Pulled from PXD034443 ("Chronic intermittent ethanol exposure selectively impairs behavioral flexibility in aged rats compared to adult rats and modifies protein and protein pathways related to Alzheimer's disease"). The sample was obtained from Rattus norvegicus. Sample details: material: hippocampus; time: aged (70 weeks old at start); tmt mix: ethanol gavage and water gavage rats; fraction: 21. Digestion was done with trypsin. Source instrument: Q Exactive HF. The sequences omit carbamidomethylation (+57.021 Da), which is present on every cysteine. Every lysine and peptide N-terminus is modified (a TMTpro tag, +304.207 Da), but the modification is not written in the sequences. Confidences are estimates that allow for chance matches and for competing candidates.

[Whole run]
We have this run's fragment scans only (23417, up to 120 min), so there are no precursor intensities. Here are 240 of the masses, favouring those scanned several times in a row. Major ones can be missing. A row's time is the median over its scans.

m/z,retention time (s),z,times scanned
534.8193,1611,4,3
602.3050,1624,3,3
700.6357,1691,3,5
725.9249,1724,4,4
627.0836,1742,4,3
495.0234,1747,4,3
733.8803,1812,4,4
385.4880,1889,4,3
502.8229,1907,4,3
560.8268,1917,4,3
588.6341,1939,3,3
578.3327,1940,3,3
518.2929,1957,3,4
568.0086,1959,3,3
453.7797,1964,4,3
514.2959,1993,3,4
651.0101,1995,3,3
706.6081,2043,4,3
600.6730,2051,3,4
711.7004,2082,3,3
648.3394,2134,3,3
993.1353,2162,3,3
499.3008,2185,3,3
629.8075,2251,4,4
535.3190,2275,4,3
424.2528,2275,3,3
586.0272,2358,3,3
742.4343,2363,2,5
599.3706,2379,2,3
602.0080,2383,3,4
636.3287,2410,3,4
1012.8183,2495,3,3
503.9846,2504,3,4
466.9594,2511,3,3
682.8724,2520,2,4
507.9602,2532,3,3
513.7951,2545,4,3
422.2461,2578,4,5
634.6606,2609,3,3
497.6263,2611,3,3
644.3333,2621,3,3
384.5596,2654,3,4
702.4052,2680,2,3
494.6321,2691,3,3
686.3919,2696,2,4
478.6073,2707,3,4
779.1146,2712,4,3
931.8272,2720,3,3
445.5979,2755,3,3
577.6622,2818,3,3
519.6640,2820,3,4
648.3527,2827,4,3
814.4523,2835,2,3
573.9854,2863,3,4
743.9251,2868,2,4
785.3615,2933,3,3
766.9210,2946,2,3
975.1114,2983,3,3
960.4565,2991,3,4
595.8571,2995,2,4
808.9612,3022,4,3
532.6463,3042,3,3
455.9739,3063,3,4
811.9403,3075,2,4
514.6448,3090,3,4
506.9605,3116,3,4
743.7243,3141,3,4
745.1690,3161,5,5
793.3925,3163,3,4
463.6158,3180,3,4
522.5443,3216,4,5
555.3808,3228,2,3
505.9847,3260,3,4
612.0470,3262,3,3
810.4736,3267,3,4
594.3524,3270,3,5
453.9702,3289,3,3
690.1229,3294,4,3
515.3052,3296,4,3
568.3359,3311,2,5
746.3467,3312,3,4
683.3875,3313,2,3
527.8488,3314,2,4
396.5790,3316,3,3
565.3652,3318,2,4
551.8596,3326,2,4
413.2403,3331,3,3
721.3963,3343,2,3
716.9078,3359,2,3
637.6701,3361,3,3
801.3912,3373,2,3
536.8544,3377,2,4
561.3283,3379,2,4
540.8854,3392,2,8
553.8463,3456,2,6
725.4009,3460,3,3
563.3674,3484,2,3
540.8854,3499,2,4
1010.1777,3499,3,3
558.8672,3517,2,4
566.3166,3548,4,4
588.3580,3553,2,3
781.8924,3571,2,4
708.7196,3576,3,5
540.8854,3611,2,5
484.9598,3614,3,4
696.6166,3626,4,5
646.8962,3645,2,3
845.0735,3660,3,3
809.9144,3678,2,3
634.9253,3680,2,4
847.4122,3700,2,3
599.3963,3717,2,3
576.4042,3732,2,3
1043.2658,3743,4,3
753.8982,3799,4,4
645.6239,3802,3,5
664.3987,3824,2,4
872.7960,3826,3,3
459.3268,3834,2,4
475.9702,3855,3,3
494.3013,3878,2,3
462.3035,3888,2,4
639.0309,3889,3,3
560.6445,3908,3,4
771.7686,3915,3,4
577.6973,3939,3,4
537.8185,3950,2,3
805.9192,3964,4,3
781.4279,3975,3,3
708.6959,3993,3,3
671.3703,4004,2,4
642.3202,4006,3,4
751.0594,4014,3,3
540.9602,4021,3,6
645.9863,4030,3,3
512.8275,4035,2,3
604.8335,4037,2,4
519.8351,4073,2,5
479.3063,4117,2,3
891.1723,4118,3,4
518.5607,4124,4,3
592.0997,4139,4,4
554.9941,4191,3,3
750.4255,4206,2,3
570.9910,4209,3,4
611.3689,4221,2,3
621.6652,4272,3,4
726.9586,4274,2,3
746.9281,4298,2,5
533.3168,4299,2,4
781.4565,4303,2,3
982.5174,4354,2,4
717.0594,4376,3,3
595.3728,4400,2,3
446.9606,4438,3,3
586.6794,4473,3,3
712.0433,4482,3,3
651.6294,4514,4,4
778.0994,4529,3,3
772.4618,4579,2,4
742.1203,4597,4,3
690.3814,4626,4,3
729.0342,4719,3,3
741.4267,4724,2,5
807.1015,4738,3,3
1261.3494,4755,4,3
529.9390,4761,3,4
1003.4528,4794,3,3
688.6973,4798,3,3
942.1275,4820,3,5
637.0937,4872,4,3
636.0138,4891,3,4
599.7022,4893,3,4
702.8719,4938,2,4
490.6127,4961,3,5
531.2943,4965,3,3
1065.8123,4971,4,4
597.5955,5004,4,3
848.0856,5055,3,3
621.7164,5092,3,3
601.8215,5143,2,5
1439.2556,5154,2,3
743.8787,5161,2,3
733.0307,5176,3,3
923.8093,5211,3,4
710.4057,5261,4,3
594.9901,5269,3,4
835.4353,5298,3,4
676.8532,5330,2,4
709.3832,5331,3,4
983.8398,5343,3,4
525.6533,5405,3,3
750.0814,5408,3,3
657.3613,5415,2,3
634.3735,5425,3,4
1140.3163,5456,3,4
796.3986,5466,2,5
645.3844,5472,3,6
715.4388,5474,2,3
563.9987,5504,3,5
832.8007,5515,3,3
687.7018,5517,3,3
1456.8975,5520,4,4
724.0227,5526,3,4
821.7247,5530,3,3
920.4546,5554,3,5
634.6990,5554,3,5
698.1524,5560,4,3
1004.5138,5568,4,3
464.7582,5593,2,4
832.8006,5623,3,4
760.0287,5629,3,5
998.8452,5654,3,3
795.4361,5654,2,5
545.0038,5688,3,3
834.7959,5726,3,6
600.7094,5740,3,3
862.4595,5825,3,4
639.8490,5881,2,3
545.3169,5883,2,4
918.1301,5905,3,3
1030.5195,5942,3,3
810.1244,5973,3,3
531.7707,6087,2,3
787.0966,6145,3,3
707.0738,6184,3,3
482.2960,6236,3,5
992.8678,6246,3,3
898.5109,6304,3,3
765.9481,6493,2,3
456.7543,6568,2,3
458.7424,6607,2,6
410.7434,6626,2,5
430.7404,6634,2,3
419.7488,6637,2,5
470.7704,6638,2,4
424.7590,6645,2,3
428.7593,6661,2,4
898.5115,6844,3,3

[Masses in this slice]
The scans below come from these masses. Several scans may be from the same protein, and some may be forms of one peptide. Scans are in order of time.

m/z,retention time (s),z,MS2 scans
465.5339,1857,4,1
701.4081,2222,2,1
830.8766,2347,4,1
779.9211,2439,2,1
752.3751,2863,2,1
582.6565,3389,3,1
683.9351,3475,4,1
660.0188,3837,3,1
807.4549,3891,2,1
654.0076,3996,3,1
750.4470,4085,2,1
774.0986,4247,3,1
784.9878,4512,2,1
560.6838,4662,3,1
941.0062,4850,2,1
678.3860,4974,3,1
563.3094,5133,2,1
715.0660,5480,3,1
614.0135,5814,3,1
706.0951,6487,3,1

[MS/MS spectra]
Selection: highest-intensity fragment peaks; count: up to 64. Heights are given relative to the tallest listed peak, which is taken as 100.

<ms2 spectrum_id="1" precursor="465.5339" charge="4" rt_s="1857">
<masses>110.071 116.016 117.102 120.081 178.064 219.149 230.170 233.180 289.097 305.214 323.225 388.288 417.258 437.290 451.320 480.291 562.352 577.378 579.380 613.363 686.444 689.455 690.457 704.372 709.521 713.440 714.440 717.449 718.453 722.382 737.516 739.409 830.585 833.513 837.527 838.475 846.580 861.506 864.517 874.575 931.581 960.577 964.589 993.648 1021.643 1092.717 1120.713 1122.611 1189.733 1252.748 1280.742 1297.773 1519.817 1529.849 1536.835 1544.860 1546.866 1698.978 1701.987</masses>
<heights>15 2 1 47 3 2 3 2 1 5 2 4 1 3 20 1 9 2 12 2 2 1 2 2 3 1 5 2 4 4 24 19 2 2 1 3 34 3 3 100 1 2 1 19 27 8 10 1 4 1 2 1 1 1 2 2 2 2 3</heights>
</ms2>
Matched peaks: 451.320 y1 +K, 579.380 y2 +Q, 739.409 y3 +C, 838.475 y4 +V, 1122.611 y6 +HF, 737.516 b1 +K, 874.575 b2 +H, 1021.643 b3 +F, 1120.713 b4 +V, 1280.742 b5 +C, 562.352 y2-17, 722.382 y3-17, 709.521 a1, 846.580 a2, 993.648 a3, 1092.717 a4, 1252.748 a5, 289.097 int(CQ), 110.071 imm(H), 120.081 imm(F), 305.214 cleaved tag
Call: KHFVCQK, probability 99%

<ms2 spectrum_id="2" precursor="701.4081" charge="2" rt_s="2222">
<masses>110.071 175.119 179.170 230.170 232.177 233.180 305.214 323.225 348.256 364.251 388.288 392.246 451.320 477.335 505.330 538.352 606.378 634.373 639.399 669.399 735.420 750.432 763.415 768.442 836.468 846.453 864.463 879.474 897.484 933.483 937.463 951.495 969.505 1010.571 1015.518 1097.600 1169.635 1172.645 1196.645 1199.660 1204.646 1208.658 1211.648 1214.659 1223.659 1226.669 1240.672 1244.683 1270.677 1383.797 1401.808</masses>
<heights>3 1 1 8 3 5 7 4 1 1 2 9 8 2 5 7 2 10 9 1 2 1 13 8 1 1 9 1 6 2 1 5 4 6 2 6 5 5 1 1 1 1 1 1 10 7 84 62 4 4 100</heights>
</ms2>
Matched peaks: 451.320 y1 +K, 538.352 y2 +S, 639.399 y3 +T, 768.442 y4 +E, 897.484 y5 +E, 1010.571 y6 +L, 392.246 b1 +S, 505.330 b2 +L, 634.373 b3 +E, 763.415 b4 +E, 864.463 b5 +T, 951.495 b6 +S, 750.432 y4-18, 879.474 y5-18, 846.453 b5-18, 933.483 b6-18, 364.251 a1, 477.335 a2, 606.378 a3, 735.420 a4, 836.468 a5, 1401.808 precursor, 305.214 cleaved tag
Call: SLEETSK, probability 99%

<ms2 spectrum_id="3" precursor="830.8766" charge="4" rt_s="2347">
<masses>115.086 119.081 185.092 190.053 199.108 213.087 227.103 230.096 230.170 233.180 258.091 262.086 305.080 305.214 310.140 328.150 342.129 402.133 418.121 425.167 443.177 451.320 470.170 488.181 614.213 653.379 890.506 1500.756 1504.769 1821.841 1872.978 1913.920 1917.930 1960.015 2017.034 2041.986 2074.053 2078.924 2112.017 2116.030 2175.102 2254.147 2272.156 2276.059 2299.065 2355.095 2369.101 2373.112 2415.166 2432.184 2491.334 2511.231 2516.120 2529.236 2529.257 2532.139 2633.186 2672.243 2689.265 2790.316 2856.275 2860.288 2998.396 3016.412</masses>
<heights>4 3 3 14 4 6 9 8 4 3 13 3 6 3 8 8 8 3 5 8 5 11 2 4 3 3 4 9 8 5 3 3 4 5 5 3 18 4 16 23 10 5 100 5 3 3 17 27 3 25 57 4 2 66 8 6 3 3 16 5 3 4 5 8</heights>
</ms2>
Matched peaks: no assignments
Call: unknown

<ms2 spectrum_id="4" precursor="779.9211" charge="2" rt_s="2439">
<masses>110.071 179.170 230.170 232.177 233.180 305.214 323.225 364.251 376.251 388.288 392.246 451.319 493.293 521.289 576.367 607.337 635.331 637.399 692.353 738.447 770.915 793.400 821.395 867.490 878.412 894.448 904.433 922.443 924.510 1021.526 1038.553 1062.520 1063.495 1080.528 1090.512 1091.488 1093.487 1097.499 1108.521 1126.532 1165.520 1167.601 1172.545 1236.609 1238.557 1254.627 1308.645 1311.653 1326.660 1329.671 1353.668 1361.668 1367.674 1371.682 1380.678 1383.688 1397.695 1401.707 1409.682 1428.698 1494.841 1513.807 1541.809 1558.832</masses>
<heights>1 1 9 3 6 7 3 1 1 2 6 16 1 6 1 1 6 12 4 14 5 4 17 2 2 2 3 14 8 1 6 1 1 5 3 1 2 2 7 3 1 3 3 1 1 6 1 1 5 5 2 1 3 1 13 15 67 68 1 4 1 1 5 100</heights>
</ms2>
Matched peaks: 451.319 y1 +K, 637.399 y2 +W, 738.447 y3 +T, 867.490 y4 +E, 924.510 y5 +G, 1038.553 y6 +N, 1167.601 y7 +E, 392.246 b1 +S, 521.289 b2 +E, 635.331 b3 +N, 692.353 b4 +G, 821.395 b5 +E, 922.443 b6 +T, 1108.521 b7 +W, 1021.526 y6-17, 904.433 b6-18, 1090.512 b7-18, 1091.488 b7-17, 364.251 a1, 493.293 a2, 607.337 a3, 793.400 a5, 894.448 a6, 1080.528 a7, 770.915 precursor-18^2, 1558.832 precursor, 305.214 cleaved tag
Call: SENGETWK, probability 99%

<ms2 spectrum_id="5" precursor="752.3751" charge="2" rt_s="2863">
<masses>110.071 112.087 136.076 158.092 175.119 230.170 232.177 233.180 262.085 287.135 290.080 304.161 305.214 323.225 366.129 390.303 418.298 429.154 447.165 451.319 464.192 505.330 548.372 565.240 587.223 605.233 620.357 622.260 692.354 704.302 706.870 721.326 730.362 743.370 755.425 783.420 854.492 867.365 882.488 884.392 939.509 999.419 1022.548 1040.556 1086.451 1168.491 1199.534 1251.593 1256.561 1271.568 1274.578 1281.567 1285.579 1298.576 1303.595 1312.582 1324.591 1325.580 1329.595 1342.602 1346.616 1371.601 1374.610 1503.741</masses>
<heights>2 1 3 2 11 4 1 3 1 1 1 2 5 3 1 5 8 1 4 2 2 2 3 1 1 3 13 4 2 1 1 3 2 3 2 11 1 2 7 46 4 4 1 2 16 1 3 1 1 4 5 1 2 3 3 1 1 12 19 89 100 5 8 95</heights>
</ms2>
Matched peaks: 175.119 y1 +R, 304.161 y2 +E, 464.192 y3 +C, 565.240 y4 +T, 622.260 y5 +G, 721.326 y6 +V, 884.392 y7 +Y, 999.419 y8 +D, 1086.451 y9 +S, 418.298 b1 +I, 505.330 b2 +S, 620.357 b3 +D, 783.420 b4 +Y, 882.488 b5 +V, 939.509 b6 +G, 1040.556 b7 +T, 158.092 y1-17, 287.135 y2-17, 447.165 y3-17, 605.233 y5-17, 704.302 y6-17, 867.365 y7-17, 1022.548 b7-18, 390.303 a1, 755.425 a4, 854.492 a5, 743.370 precursor-18^2, 1503.741 precursor, 366.129 int(SDY), 112.087 imm(R-17), 136.076 imm(Y), 305.214 cleaved tag
Call: ISDYVGTCER, probability 99%

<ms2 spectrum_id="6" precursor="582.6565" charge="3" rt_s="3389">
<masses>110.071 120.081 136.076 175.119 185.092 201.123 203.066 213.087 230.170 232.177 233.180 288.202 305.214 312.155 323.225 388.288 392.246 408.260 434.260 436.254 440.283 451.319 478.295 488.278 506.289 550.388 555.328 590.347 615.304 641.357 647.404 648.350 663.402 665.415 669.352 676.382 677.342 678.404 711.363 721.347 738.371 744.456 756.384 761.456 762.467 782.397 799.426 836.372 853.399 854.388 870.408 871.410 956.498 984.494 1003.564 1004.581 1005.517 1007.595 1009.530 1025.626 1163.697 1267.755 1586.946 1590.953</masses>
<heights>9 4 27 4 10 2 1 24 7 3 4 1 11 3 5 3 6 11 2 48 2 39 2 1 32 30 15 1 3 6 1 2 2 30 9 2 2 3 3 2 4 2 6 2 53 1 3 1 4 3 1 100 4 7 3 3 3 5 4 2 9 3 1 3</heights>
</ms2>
Matched peaks: 451.319 y1 +K, 550.388 y2 +V, 665.415 y3 +D, 762.467 y4 +P, 392.246 b1 +S, 506.289 b2 +N, 669.352 b3 +Y, 756.384 b4 +S, 871.410 b5 +D, 984.494 b6 +I, 647.404 y3-18, 744.456 y4-18, 488.278 b2-18, 738.371 b4-18, 853.399 b5-18, 854.388 b5-17, 478.295 a2, 641.357 a3, 956.498 a6, 185.092 int(PD-28), 203.066 int(SD), 213.087 int(PD), 312.155 int(PDV), 136.076 imm(Y), 305.214 cleaved tag
Call: SNYSDIPDVK, probability 99%

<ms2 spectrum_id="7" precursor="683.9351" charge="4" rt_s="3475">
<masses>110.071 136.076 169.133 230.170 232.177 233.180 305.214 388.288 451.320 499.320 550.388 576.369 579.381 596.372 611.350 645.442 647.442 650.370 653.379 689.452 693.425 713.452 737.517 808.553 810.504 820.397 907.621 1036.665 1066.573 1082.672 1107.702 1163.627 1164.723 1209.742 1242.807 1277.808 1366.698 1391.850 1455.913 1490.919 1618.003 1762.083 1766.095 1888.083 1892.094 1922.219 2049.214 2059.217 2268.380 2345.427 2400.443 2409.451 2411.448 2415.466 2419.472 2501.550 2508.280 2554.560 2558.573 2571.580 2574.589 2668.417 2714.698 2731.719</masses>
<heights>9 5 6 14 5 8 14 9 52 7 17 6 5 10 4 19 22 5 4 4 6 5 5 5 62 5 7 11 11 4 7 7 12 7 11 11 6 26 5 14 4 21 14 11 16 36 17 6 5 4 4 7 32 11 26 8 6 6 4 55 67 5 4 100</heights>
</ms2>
Matched peaks: 451.320 y1 +K, 550.388 y2 +V, 713.452 y3 +Y, 810.504 y4 +P, 1242.807 y5 +K, 1455.913 y7 +NV, 737.517 b1 +K, 808.553 b2 +A, 907.621 b3 +V, 1036.665 b4 +E, 1107.702 b5 +A, 1164.723 b6 +G, 1277.808 b7 +L, 1391.850 b8 +N, 1490.919 b9 +V, 693.425 int(KPY), 136.076 imm(Y), 305.214 cleaved tag
Call: KAVEAGLNVKPYVK, probability 99%

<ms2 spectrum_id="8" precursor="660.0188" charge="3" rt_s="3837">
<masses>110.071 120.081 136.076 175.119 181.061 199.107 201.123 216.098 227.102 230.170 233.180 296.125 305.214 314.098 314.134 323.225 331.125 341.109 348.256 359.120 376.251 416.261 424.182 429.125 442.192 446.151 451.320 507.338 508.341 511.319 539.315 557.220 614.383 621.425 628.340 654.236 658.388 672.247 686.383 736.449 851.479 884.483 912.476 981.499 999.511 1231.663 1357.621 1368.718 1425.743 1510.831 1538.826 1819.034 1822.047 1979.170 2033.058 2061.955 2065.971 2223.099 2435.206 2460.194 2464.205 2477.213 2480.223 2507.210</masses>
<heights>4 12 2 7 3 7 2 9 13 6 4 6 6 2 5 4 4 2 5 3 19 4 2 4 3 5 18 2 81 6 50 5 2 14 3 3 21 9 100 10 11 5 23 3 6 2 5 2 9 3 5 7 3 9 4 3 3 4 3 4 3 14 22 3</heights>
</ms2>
Matched peaks: 451.320 y1 +K, 508.341 y2 +G, 621.425 y3 +I, 736.449 y4 +D, 851.479 y5 +N[+0.9840], 376.251 b1 +A, 539.315 b2 +Y, 686.383 b3 +F, 912.476 b5 +PE, 999.511 b6 +S, 1357.621 b9 +QN[+0.9840]D, 981.499 b6-18, 348.256 a1, 511.319 a2, 658.388 a3, 884.483 a5, 199.107 int(PE-28), 216.098 int(SQ), 227.102 int(PE), 296.125 int(PES-18), 314.134 int(PES), 331.125 int(SQN[+0.9840]), 359.120 int(QN[+0.9840]D), 442.192 int(PESQ), 446.151 int(SQN[+0.9840]D), 557.220 int(PESQN[+0.9840]), 672.247 int(PESQN[+0.9840]D), 120.081 imm(F), 136.076 imm(Y), 305.214 cleaved tag
Call: AYFPESQN[+0.9840]DIGK, probability 99%

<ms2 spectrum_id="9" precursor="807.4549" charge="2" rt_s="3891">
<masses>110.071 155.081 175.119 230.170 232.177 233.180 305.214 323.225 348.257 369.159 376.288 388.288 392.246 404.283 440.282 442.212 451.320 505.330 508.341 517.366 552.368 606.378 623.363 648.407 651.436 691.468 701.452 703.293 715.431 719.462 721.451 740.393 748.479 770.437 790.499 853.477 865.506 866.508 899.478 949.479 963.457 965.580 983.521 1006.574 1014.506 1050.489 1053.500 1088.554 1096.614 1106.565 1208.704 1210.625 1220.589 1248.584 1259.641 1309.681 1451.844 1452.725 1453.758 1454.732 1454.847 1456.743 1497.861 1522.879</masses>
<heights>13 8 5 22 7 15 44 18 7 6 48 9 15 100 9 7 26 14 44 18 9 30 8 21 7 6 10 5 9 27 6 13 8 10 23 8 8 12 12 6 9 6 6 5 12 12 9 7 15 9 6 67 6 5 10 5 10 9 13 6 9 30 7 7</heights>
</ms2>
Matched peaks: 451.320 y1 +K, 508.341 y2 +G, 623.363 y3 +D, 770.437 y4 +F, 899.478 y5 +E, 1014.506 y6 +D, 1210.625 y8 +PV, 404.283 b1 +V, 715.431 b4 +PVD, 1106.565 b7 +EFD, 1088.554 b7-18, 376.288 a1, 703.293 int(PVDEFD), 305.214 cleaved tag
Call: VPVDEFDGK, probability 99%

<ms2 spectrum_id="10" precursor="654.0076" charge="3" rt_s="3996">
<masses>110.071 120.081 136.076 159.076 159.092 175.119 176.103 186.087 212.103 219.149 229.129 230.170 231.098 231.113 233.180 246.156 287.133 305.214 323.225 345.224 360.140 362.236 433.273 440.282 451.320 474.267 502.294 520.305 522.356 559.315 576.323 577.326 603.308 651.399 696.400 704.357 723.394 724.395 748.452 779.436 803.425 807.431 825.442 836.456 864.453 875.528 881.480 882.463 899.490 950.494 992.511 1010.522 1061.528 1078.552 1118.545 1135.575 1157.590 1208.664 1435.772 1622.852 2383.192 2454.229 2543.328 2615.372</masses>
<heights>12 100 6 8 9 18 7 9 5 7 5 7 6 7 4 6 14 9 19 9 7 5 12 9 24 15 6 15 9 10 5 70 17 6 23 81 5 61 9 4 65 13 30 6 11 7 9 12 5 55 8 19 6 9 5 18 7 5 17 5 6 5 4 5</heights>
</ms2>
Matched peaks: 175.119 y1 +R, 246.156 y2 +A, 345.224 y3 +V, 474.267 y4 +E, 603.308 y5 +E, 704.357 y6 +T, 803.425 y7 +V, 950.494 y8 +F, 1078.552 y9 +Q, 1135.575 y10 +G, 362.236 b1 +G, 433.273 b2 +A, 520.305 b3 +S, 577.326 b4 +G, 724.395 b5 +F, 825.442 b6 +T, 882.463 b7 +G, 1010.522 b8 +Q, 1157.590 b9 +F, 229.129 y2-17, 1061.528 y9-17, 1118.545 y10-17, 502.294 b3-18, 559.315 b4-18, 807.431 b6-18, 864.453 b7-18, 992.511 b8-18, 696.400 a5, 159.076 int(AS), 186.087 int(GQ), 231.098 int(TE), 287.133 int(TGQ), 360.140 int(TEE), 120.081 imm(F), 305.214 cleaved tag
Call: GASGFTGQFVTEEVAR, probability 99%

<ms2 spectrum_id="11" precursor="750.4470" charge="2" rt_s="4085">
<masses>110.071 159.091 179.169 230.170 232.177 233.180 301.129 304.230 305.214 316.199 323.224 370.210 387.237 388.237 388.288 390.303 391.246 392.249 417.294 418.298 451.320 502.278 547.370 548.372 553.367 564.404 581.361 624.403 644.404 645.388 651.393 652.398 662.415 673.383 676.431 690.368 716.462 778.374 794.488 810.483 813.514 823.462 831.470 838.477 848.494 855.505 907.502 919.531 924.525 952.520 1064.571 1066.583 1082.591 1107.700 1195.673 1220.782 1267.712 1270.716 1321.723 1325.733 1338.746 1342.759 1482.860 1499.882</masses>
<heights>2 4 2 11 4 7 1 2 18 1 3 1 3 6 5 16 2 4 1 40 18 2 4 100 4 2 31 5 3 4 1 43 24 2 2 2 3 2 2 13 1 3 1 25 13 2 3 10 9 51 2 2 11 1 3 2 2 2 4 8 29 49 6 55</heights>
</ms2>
Matched peaks: 451.320 y1 +K, 548.372 y2 +P, 662.415 y3 +N, 848.494 y4 +W, 919.531 y5 +A, 1082.591 y6 +Y, 418.298 b1 +L, 581.361 b2 +Y, 652.398 b3 +A, 838.477 b4 +W, 952.520 b5 +N, 644.404 y3-18, 645.388 y3-17, 831.470 y4-17, 390.303 a1, 553.367 a2, 624.403 a3, 810.483 a4, 924.525 a5, 1499.882 precursor, 301.129 int(WN), 159.091 imm(W), 305.214 cleaved tag
Call: LYAWNPK, probability 99%

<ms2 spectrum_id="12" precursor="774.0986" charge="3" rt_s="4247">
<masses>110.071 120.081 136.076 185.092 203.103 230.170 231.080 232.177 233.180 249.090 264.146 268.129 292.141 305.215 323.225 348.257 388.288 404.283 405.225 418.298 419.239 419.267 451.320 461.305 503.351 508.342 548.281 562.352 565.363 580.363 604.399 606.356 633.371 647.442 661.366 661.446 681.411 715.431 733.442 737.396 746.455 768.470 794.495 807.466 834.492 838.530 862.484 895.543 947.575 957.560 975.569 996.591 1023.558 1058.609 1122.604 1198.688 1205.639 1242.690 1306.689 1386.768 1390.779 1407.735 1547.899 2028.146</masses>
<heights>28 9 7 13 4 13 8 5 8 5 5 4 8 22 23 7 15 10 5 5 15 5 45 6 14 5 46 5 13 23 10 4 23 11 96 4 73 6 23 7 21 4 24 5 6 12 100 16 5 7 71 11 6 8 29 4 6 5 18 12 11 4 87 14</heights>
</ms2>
Matched peaks: 451.320 y1 +K, 580.363 y2 +E, 681.411 y3 +T, 794.495 y4 +I, 895.543 y5 +T, 996.591 y6 +T, 1198.688 y8 +TT, 404.283 b1 +V, 503.351 b2 +V, 604.399 b3 +T, 733.442 b4 +E, 862.484 b5 +E, 975.569 b6 +I, 1122.604 b7 +M[+15.9949], 562.352 y2-18, 715.431 b4-18, 957.560 b6-18, 1058.609 b7-64, 1205.639 b8-18, 1306.689 b9-18, 1407.735 b10-18, 834.492 a5, 947.575 a6, 185.092 int(TT-18), 203.103 int(TT), 231.080 int(M[+15.9949]T-18), 249.090 int(M[+15.9949]T), 305.215 cleaved tag
Call: VVTEEIM[+15.9949]TTTTITEK, probability 99%

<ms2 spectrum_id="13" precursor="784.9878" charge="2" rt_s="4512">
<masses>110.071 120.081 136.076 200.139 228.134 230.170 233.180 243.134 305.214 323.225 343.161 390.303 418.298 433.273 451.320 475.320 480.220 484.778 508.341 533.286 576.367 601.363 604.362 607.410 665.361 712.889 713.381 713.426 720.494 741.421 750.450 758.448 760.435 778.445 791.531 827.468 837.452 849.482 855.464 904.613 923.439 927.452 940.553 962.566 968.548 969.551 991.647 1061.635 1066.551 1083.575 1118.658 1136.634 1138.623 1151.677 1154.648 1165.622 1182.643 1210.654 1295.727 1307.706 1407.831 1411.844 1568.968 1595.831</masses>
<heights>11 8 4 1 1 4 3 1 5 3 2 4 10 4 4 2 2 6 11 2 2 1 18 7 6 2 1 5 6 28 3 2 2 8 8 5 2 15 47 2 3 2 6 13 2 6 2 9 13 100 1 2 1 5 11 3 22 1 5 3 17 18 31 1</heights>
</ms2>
Matched peaks: 451.320 y1 +K, 508.341 y2 +G, 607.410 y3 +V, 720.494 y4 +L, 791.531 y5 +A, 904.613 y6 +I, 991.647 y7 +S, 1151.677 y8 +C, 418.298 b1 +I, 665.361 b3 +CS, 778.445 b4 +I, 849.482 b5 +A, 962.566 b6 +L, 1061.635 b7 +V, 1118.658 b8 +G, 760.435 b4-18, 390.303 a1, 750.450 a4, 1568.968 precursor, 305.214 cleaved tag
Call: ICSIALVGK, probability 99%

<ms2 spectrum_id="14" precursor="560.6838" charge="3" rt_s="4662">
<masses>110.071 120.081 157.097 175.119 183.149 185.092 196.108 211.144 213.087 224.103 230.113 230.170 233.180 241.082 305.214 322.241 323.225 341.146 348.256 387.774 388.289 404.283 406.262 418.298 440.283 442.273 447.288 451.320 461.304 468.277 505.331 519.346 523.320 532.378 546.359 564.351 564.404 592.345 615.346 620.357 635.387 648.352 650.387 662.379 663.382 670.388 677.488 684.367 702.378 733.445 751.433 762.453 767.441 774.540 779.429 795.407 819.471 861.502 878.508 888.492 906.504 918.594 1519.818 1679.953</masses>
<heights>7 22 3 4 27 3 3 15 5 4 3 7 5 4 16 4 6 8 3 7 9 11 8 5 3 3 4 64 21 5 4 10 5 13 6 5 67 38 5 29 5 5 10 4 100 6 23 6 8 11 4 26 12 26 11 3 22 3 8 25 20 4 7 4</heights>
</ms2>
Matched peaks: 451.320 y1 +K, 564.404 y2 +L, 677.488 y3 +L, 774.540 y4 +P, 387.774 y4^2, 918.594 y6 +GS, 404.283 b1 +V, 461.304 b2 +G, 592.345 b3 +M, 663.382 b4 +A, 762.453 b5 +V, 819.471 b6 +G, 906.504 b7 +S, 888.492 b7-18, 564.351 a3, 635.387 a4, 878.508 a7, 157.097 int(VG), 183.149 int(PL-28), 185.092 int(SP), 211.144 int(PL), 305.214 cleaved tag
Call: VGMAVGSPLLK, probability 99%

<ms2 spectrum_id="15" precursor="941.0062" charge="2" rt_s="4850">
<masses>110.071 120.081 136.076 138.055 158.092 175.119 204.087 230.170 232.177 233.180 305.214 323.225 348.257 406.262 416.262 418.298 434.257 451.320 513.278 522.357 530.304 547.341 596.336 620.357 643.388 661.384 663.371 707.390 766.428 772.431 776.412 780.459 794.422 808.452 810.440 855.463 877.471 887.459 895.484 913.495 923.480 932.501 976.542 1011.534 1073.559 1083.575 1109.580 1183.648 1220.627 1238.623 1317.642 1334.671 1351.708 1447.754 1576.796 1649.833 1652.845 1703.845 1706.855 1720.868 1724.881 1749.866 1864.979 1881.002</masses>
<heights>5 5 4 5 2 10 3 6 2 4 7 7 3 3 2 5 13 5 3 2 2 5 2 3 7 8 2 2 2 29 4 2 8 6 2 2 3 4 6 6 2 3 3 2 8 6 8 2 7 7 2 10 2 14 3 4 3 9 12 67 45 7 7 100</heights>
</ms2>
Matched peaks: 175.119 y1 +R, 416.262 y3 +QI, 530.304 y4 +N, 643.388 y5 +I, 772.431 y6 +E, 887.459 y7 +D, 1073.559 y9 +SV, 1220.627 y10 +F, 1334.671 y11 +N, 1447.754 y12 +L, 434.257 b1 +E, 547.341 b2 +L, 661.384 b3 +N, 808.452 b4 +F, 895.484 b5 +S, 1109.580 b7 +VD, 1238.623 b8 +E, 1351.708 b9 +I, 158.092 y1-17, 513.278 y4-17, 1317.642 y11-17, 877.471 b5-18, 976.542 b6-18, 406.262 a1, 780.459 a4, 932.501 precursor-17^2, 1881.002 precursor, 120.081 imm(F), 305.214 cleaved tag
Call: ELNFSVDEINQIR, probability 99%

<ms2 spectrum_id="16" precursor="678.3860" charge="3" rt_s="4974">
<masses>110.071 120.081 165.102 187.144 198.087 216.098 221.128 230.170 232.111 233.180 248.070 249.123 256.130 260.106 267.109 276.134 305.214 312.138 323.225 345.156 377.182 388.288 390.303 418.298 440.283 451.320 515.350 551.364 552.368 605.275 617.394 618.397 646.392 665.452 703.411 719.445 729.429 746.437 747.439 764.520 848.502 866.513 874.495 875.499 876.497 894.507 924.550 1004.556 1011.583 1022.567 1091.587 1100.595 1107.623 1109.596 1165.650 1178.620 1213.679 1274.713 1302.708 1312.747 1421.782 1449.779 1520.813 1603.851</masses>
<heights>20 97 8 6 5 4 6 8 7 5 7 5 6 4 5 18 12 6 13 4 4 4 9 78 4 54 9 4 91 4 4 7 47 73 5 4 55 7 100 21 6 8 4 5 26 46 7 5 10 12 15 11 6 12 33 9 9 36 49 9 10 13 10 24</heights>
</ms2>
Matched peaks: 451.320 y1 +K, 552.368 y2 +T, 665.452 y3 +I, 764.520 y4 +V, 924.550 y5 +C, 1011.583 y6 +S, 418.298 b1 +L, 515.350 b2 +P, 646.392 b3 +M, 747.439 b4 +T, 894.507 b5 +F, 1022.567 b6 +Q, 1109.596 b7 +S, 729.429 b4-18, 876.497 b5-18, 1004.556 b6-18, 1091.587 b7-18, 390.303 a1, 618.397 a3, 719.445 a4, 866.513 a5, 198.087 int(QS-18), 216.098 int(QS), 221.128 int(TF-28), 232.111 int(CV-28), 248.070 int(SC), 249.123 int(TF), 260.106 int(CV), 276.134 int(FQ), 377.182 int(TFQ), 605.275 int(PMTFQ), 120.081 imm(F), 305.214 cleaved tag
Call: LPMTFQSCVITK, probability 99%

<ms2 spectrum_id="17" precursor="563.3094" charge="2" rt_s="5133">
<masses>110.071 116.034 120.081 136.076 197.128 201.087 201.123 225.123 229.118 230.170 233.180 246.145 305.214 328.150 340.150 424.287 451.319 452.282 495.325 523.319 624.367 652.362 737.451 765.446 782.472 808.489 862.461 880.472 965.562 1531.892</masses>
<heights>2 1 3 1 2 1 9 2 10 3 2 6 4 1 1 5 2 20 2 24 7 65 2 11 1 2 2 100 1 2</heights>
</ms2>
Matched peaks: 246.145 y2 +IN, 452.282 b1 +F, 523.319 b2 +A, 652.362 b3 +E, 765.446 b4 +L, 880.472 b5 +D, 116.034 y1-17, 229.118 y2-17, 862.461 b5-18, 424.287 a1, 495.325 a2, 624.367 a3, 737.451 a4, 201.087 int(AE), 120.081 imm(F), 305.214 cleaved tag
Call: FAELDIN, probability 98%

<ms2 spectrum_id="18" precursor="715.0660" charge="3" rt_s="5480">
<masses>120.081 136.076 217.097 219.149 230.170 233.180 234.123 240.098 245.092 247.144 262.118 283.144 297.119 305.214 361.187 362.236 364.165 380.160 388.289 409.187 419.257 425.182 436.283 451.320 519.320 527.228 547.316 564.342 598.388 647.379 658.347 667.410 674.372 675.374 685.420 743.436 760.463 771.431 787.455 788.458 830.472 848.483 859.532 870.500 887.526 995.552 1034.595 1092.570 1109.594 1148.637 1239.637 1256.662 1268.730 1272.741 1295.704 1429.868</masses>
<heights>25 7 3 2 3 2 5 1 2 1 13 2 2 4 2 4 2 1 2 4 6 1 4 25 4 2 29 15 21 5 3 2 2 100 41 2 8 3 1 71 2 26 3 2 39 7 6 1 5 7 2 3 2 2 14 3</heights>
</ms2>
Matched peaks: 451.320 y1 +K, 598.388 y2 +F, 685.420 y3 +S, 848.483 y4 +Y, 995.552 y5 +F, 1109.594 y6 +N, 1256.662 y7 +F, 362.236 b1 +G, 419.257 b2 +G, 547.316 b3 +Q, 675.374 b4 +Q, 788.458 b5 +L, 887.526 b6 +V, 1034.595 b7 +F, 1148.637 b8 +N, 1295.704 b9 +F, 667.410 y3-18, 830.472 y4-18, 1092.570 y6-17, 1239.637 y7-17, 658.347 b4-17, 771.431 b5-17, 870.500 b6-17, 519.320 a3, 647.379 a4, 760.463 a5, 859.532 a6, 219.149 int(VF-28), 234.123 int(FN-28), 247.144 int(VF), 262.118 int(FN), 361.187 int(VFN), 409.187 int(FNF), 425.182 int(NFY), 120.081 imm(F), 136.076 imm(Y), 305.214 cleaved tag
Call: GGQQLVFNFYSFK, probability 99%

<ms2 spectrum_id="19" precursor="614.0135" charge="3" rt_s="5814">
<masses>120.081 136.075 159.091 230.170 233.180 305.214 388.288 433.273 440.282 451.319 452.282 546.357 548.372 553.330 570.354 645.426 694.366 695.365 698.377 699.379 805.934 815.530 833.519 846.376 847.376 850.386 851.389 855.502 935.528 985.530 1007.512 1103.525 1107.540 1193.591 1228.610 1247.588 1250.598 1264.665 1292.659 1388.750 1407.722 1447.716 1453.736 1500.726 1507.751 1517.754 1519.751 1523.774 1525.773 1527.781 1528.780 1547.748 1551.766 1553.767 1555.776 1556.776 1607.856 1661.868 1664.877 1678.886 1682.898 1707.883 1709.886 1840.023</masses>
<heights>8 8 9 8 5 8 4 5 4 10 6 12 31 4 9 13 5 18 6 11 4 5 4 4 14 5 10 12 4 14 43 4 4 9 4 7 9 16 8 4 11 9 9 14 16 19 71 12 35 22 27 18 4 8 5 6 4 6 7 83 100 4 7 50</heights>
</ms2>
Matched peaks: 451.319 y1 +K, 548.372 y2 +P, 833.519 y4 +WV, 1388.750 y9, 452.282 b1 +F, 553.330 b2 +T, 1007.512 b6, 1193.591 b7 +W, 1292.659 b8 +V, 1264.665 a8, 1840.023 precursor, 120.081 imm(F), 159.091 imm(W), 305.214 cleaved tag
Call: FTFGLDWVPK + a sodium ion in place of a proton (+21.982 Da) (site open), probability 40%

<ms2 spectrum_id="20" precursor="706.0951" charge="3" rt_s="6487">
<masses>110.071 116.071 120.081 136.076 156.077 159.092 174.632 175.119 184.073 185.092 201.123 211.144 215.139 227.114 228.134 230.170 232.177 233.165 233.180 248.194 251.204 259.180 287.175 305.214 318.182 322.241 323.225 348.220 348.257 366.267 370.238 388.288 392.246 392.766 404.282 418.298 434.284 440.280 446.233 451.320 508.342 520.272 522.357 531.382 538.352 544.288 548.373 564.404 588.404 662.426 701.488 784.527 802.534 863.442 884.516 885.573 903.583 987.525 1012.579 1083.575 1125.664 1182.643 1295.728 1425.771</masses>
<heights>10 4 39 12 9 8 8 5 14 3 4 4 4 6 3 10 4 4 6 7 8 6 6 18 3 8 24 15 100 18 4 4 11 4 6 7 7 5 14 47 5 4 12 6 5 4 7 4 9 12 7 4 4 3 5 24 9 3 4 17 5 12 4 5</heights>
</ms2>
Matched peaks: 156.077 y1 +H, 227.114 y2 +A, 544.288 y5 +GFL, 987.525 y10, 418.298 b1 +L, 531.382 b2 +L, 588.404 b3 +G, 701.488 b4 +L, 802.534 b5 +T, 903.583 b6 +T, 784.527 b5-18, 885.573 b6-18, 318.182 int(LGF), 110.071 imm(H), 120.081 imm(F), 305.214 cleaved tag
Call: LLGLTTILSATALGFLAH, probability 99%

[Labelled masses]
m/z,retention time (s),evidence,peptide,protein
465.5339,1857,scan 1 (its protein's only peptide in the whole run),KHFVCQK,Pip4k2b (rests on one peptide)
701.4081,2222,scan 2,SLEETSK,Ank3
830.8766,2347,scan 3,not assigned,-
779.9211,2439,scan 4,SENGETWK,Ank3
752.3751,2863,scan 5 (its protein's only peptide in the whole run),ISDYVGTCER,Mblac2 (rests on one peptide)
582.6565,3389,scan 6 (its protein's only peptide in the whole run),SNYSDIPDVK,Lrrc8b (rests on one peptide)
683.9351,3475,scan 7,KAVEAGLNVKPYVK,Aco1
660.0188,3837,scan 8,AYFPESQN[+0.9840]DIGK,Ank3
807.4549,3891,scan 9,VPVDEFDGK,Ddx1
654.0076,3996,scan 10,GASGFTGQFVTEEVAR,Sccpdh
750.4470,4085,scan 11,LYAWNPK,Aco1
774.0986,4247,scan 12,VVTEEIM[+15.9949]TTTTITEK,Ank3
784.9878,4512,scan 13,ICSIALVGK,Ctps2
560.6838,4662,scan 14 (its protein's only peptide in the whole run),VGMAVGSPLLK,Mrps18a (rests on one peptide)
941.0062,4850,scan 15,ELNFSVDEINQIR,Ank3
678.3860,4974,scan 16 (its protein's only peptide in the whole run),LPMTFQSCVITK,Thsd7a (rests on one peptide)
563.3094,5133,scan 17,FAELDIN,Ctps2
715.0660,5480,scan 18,GGQQLVFNFYSFK,Ank3
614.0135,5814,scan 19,"FTFGLDWVPK, carrying a sodium ion in place of a proton (+21.982 Da) at an undetermined site (only a guess)","Usp5, if the peptide is right"
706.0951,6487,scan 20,LLGLTTILSATALGFLAH,Maob

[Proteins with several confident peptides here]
- Scans 2, 4, 8, 12, 15 and 18: 6 peptides of Ankyrin-3 (Ank3, O70511). These scans cover residues 825-839, 1090-1097, 1387-1399, 2357-2369, 2511-2522 and 2552-2558 of its 2622 residues.
- Scans 7 and 11: 2 peptides of Aconitase 1 (Aco1, A0A8I5ZLC2). These scans cover residues 455-468 and 633-639 of its 889 residues.
- Scans 13 and 17: 2 peptides of CTP synthase 2 (Ctps2, Q5U2N0). These scans cover residues 298-306 and 580-586 of its 586 residues.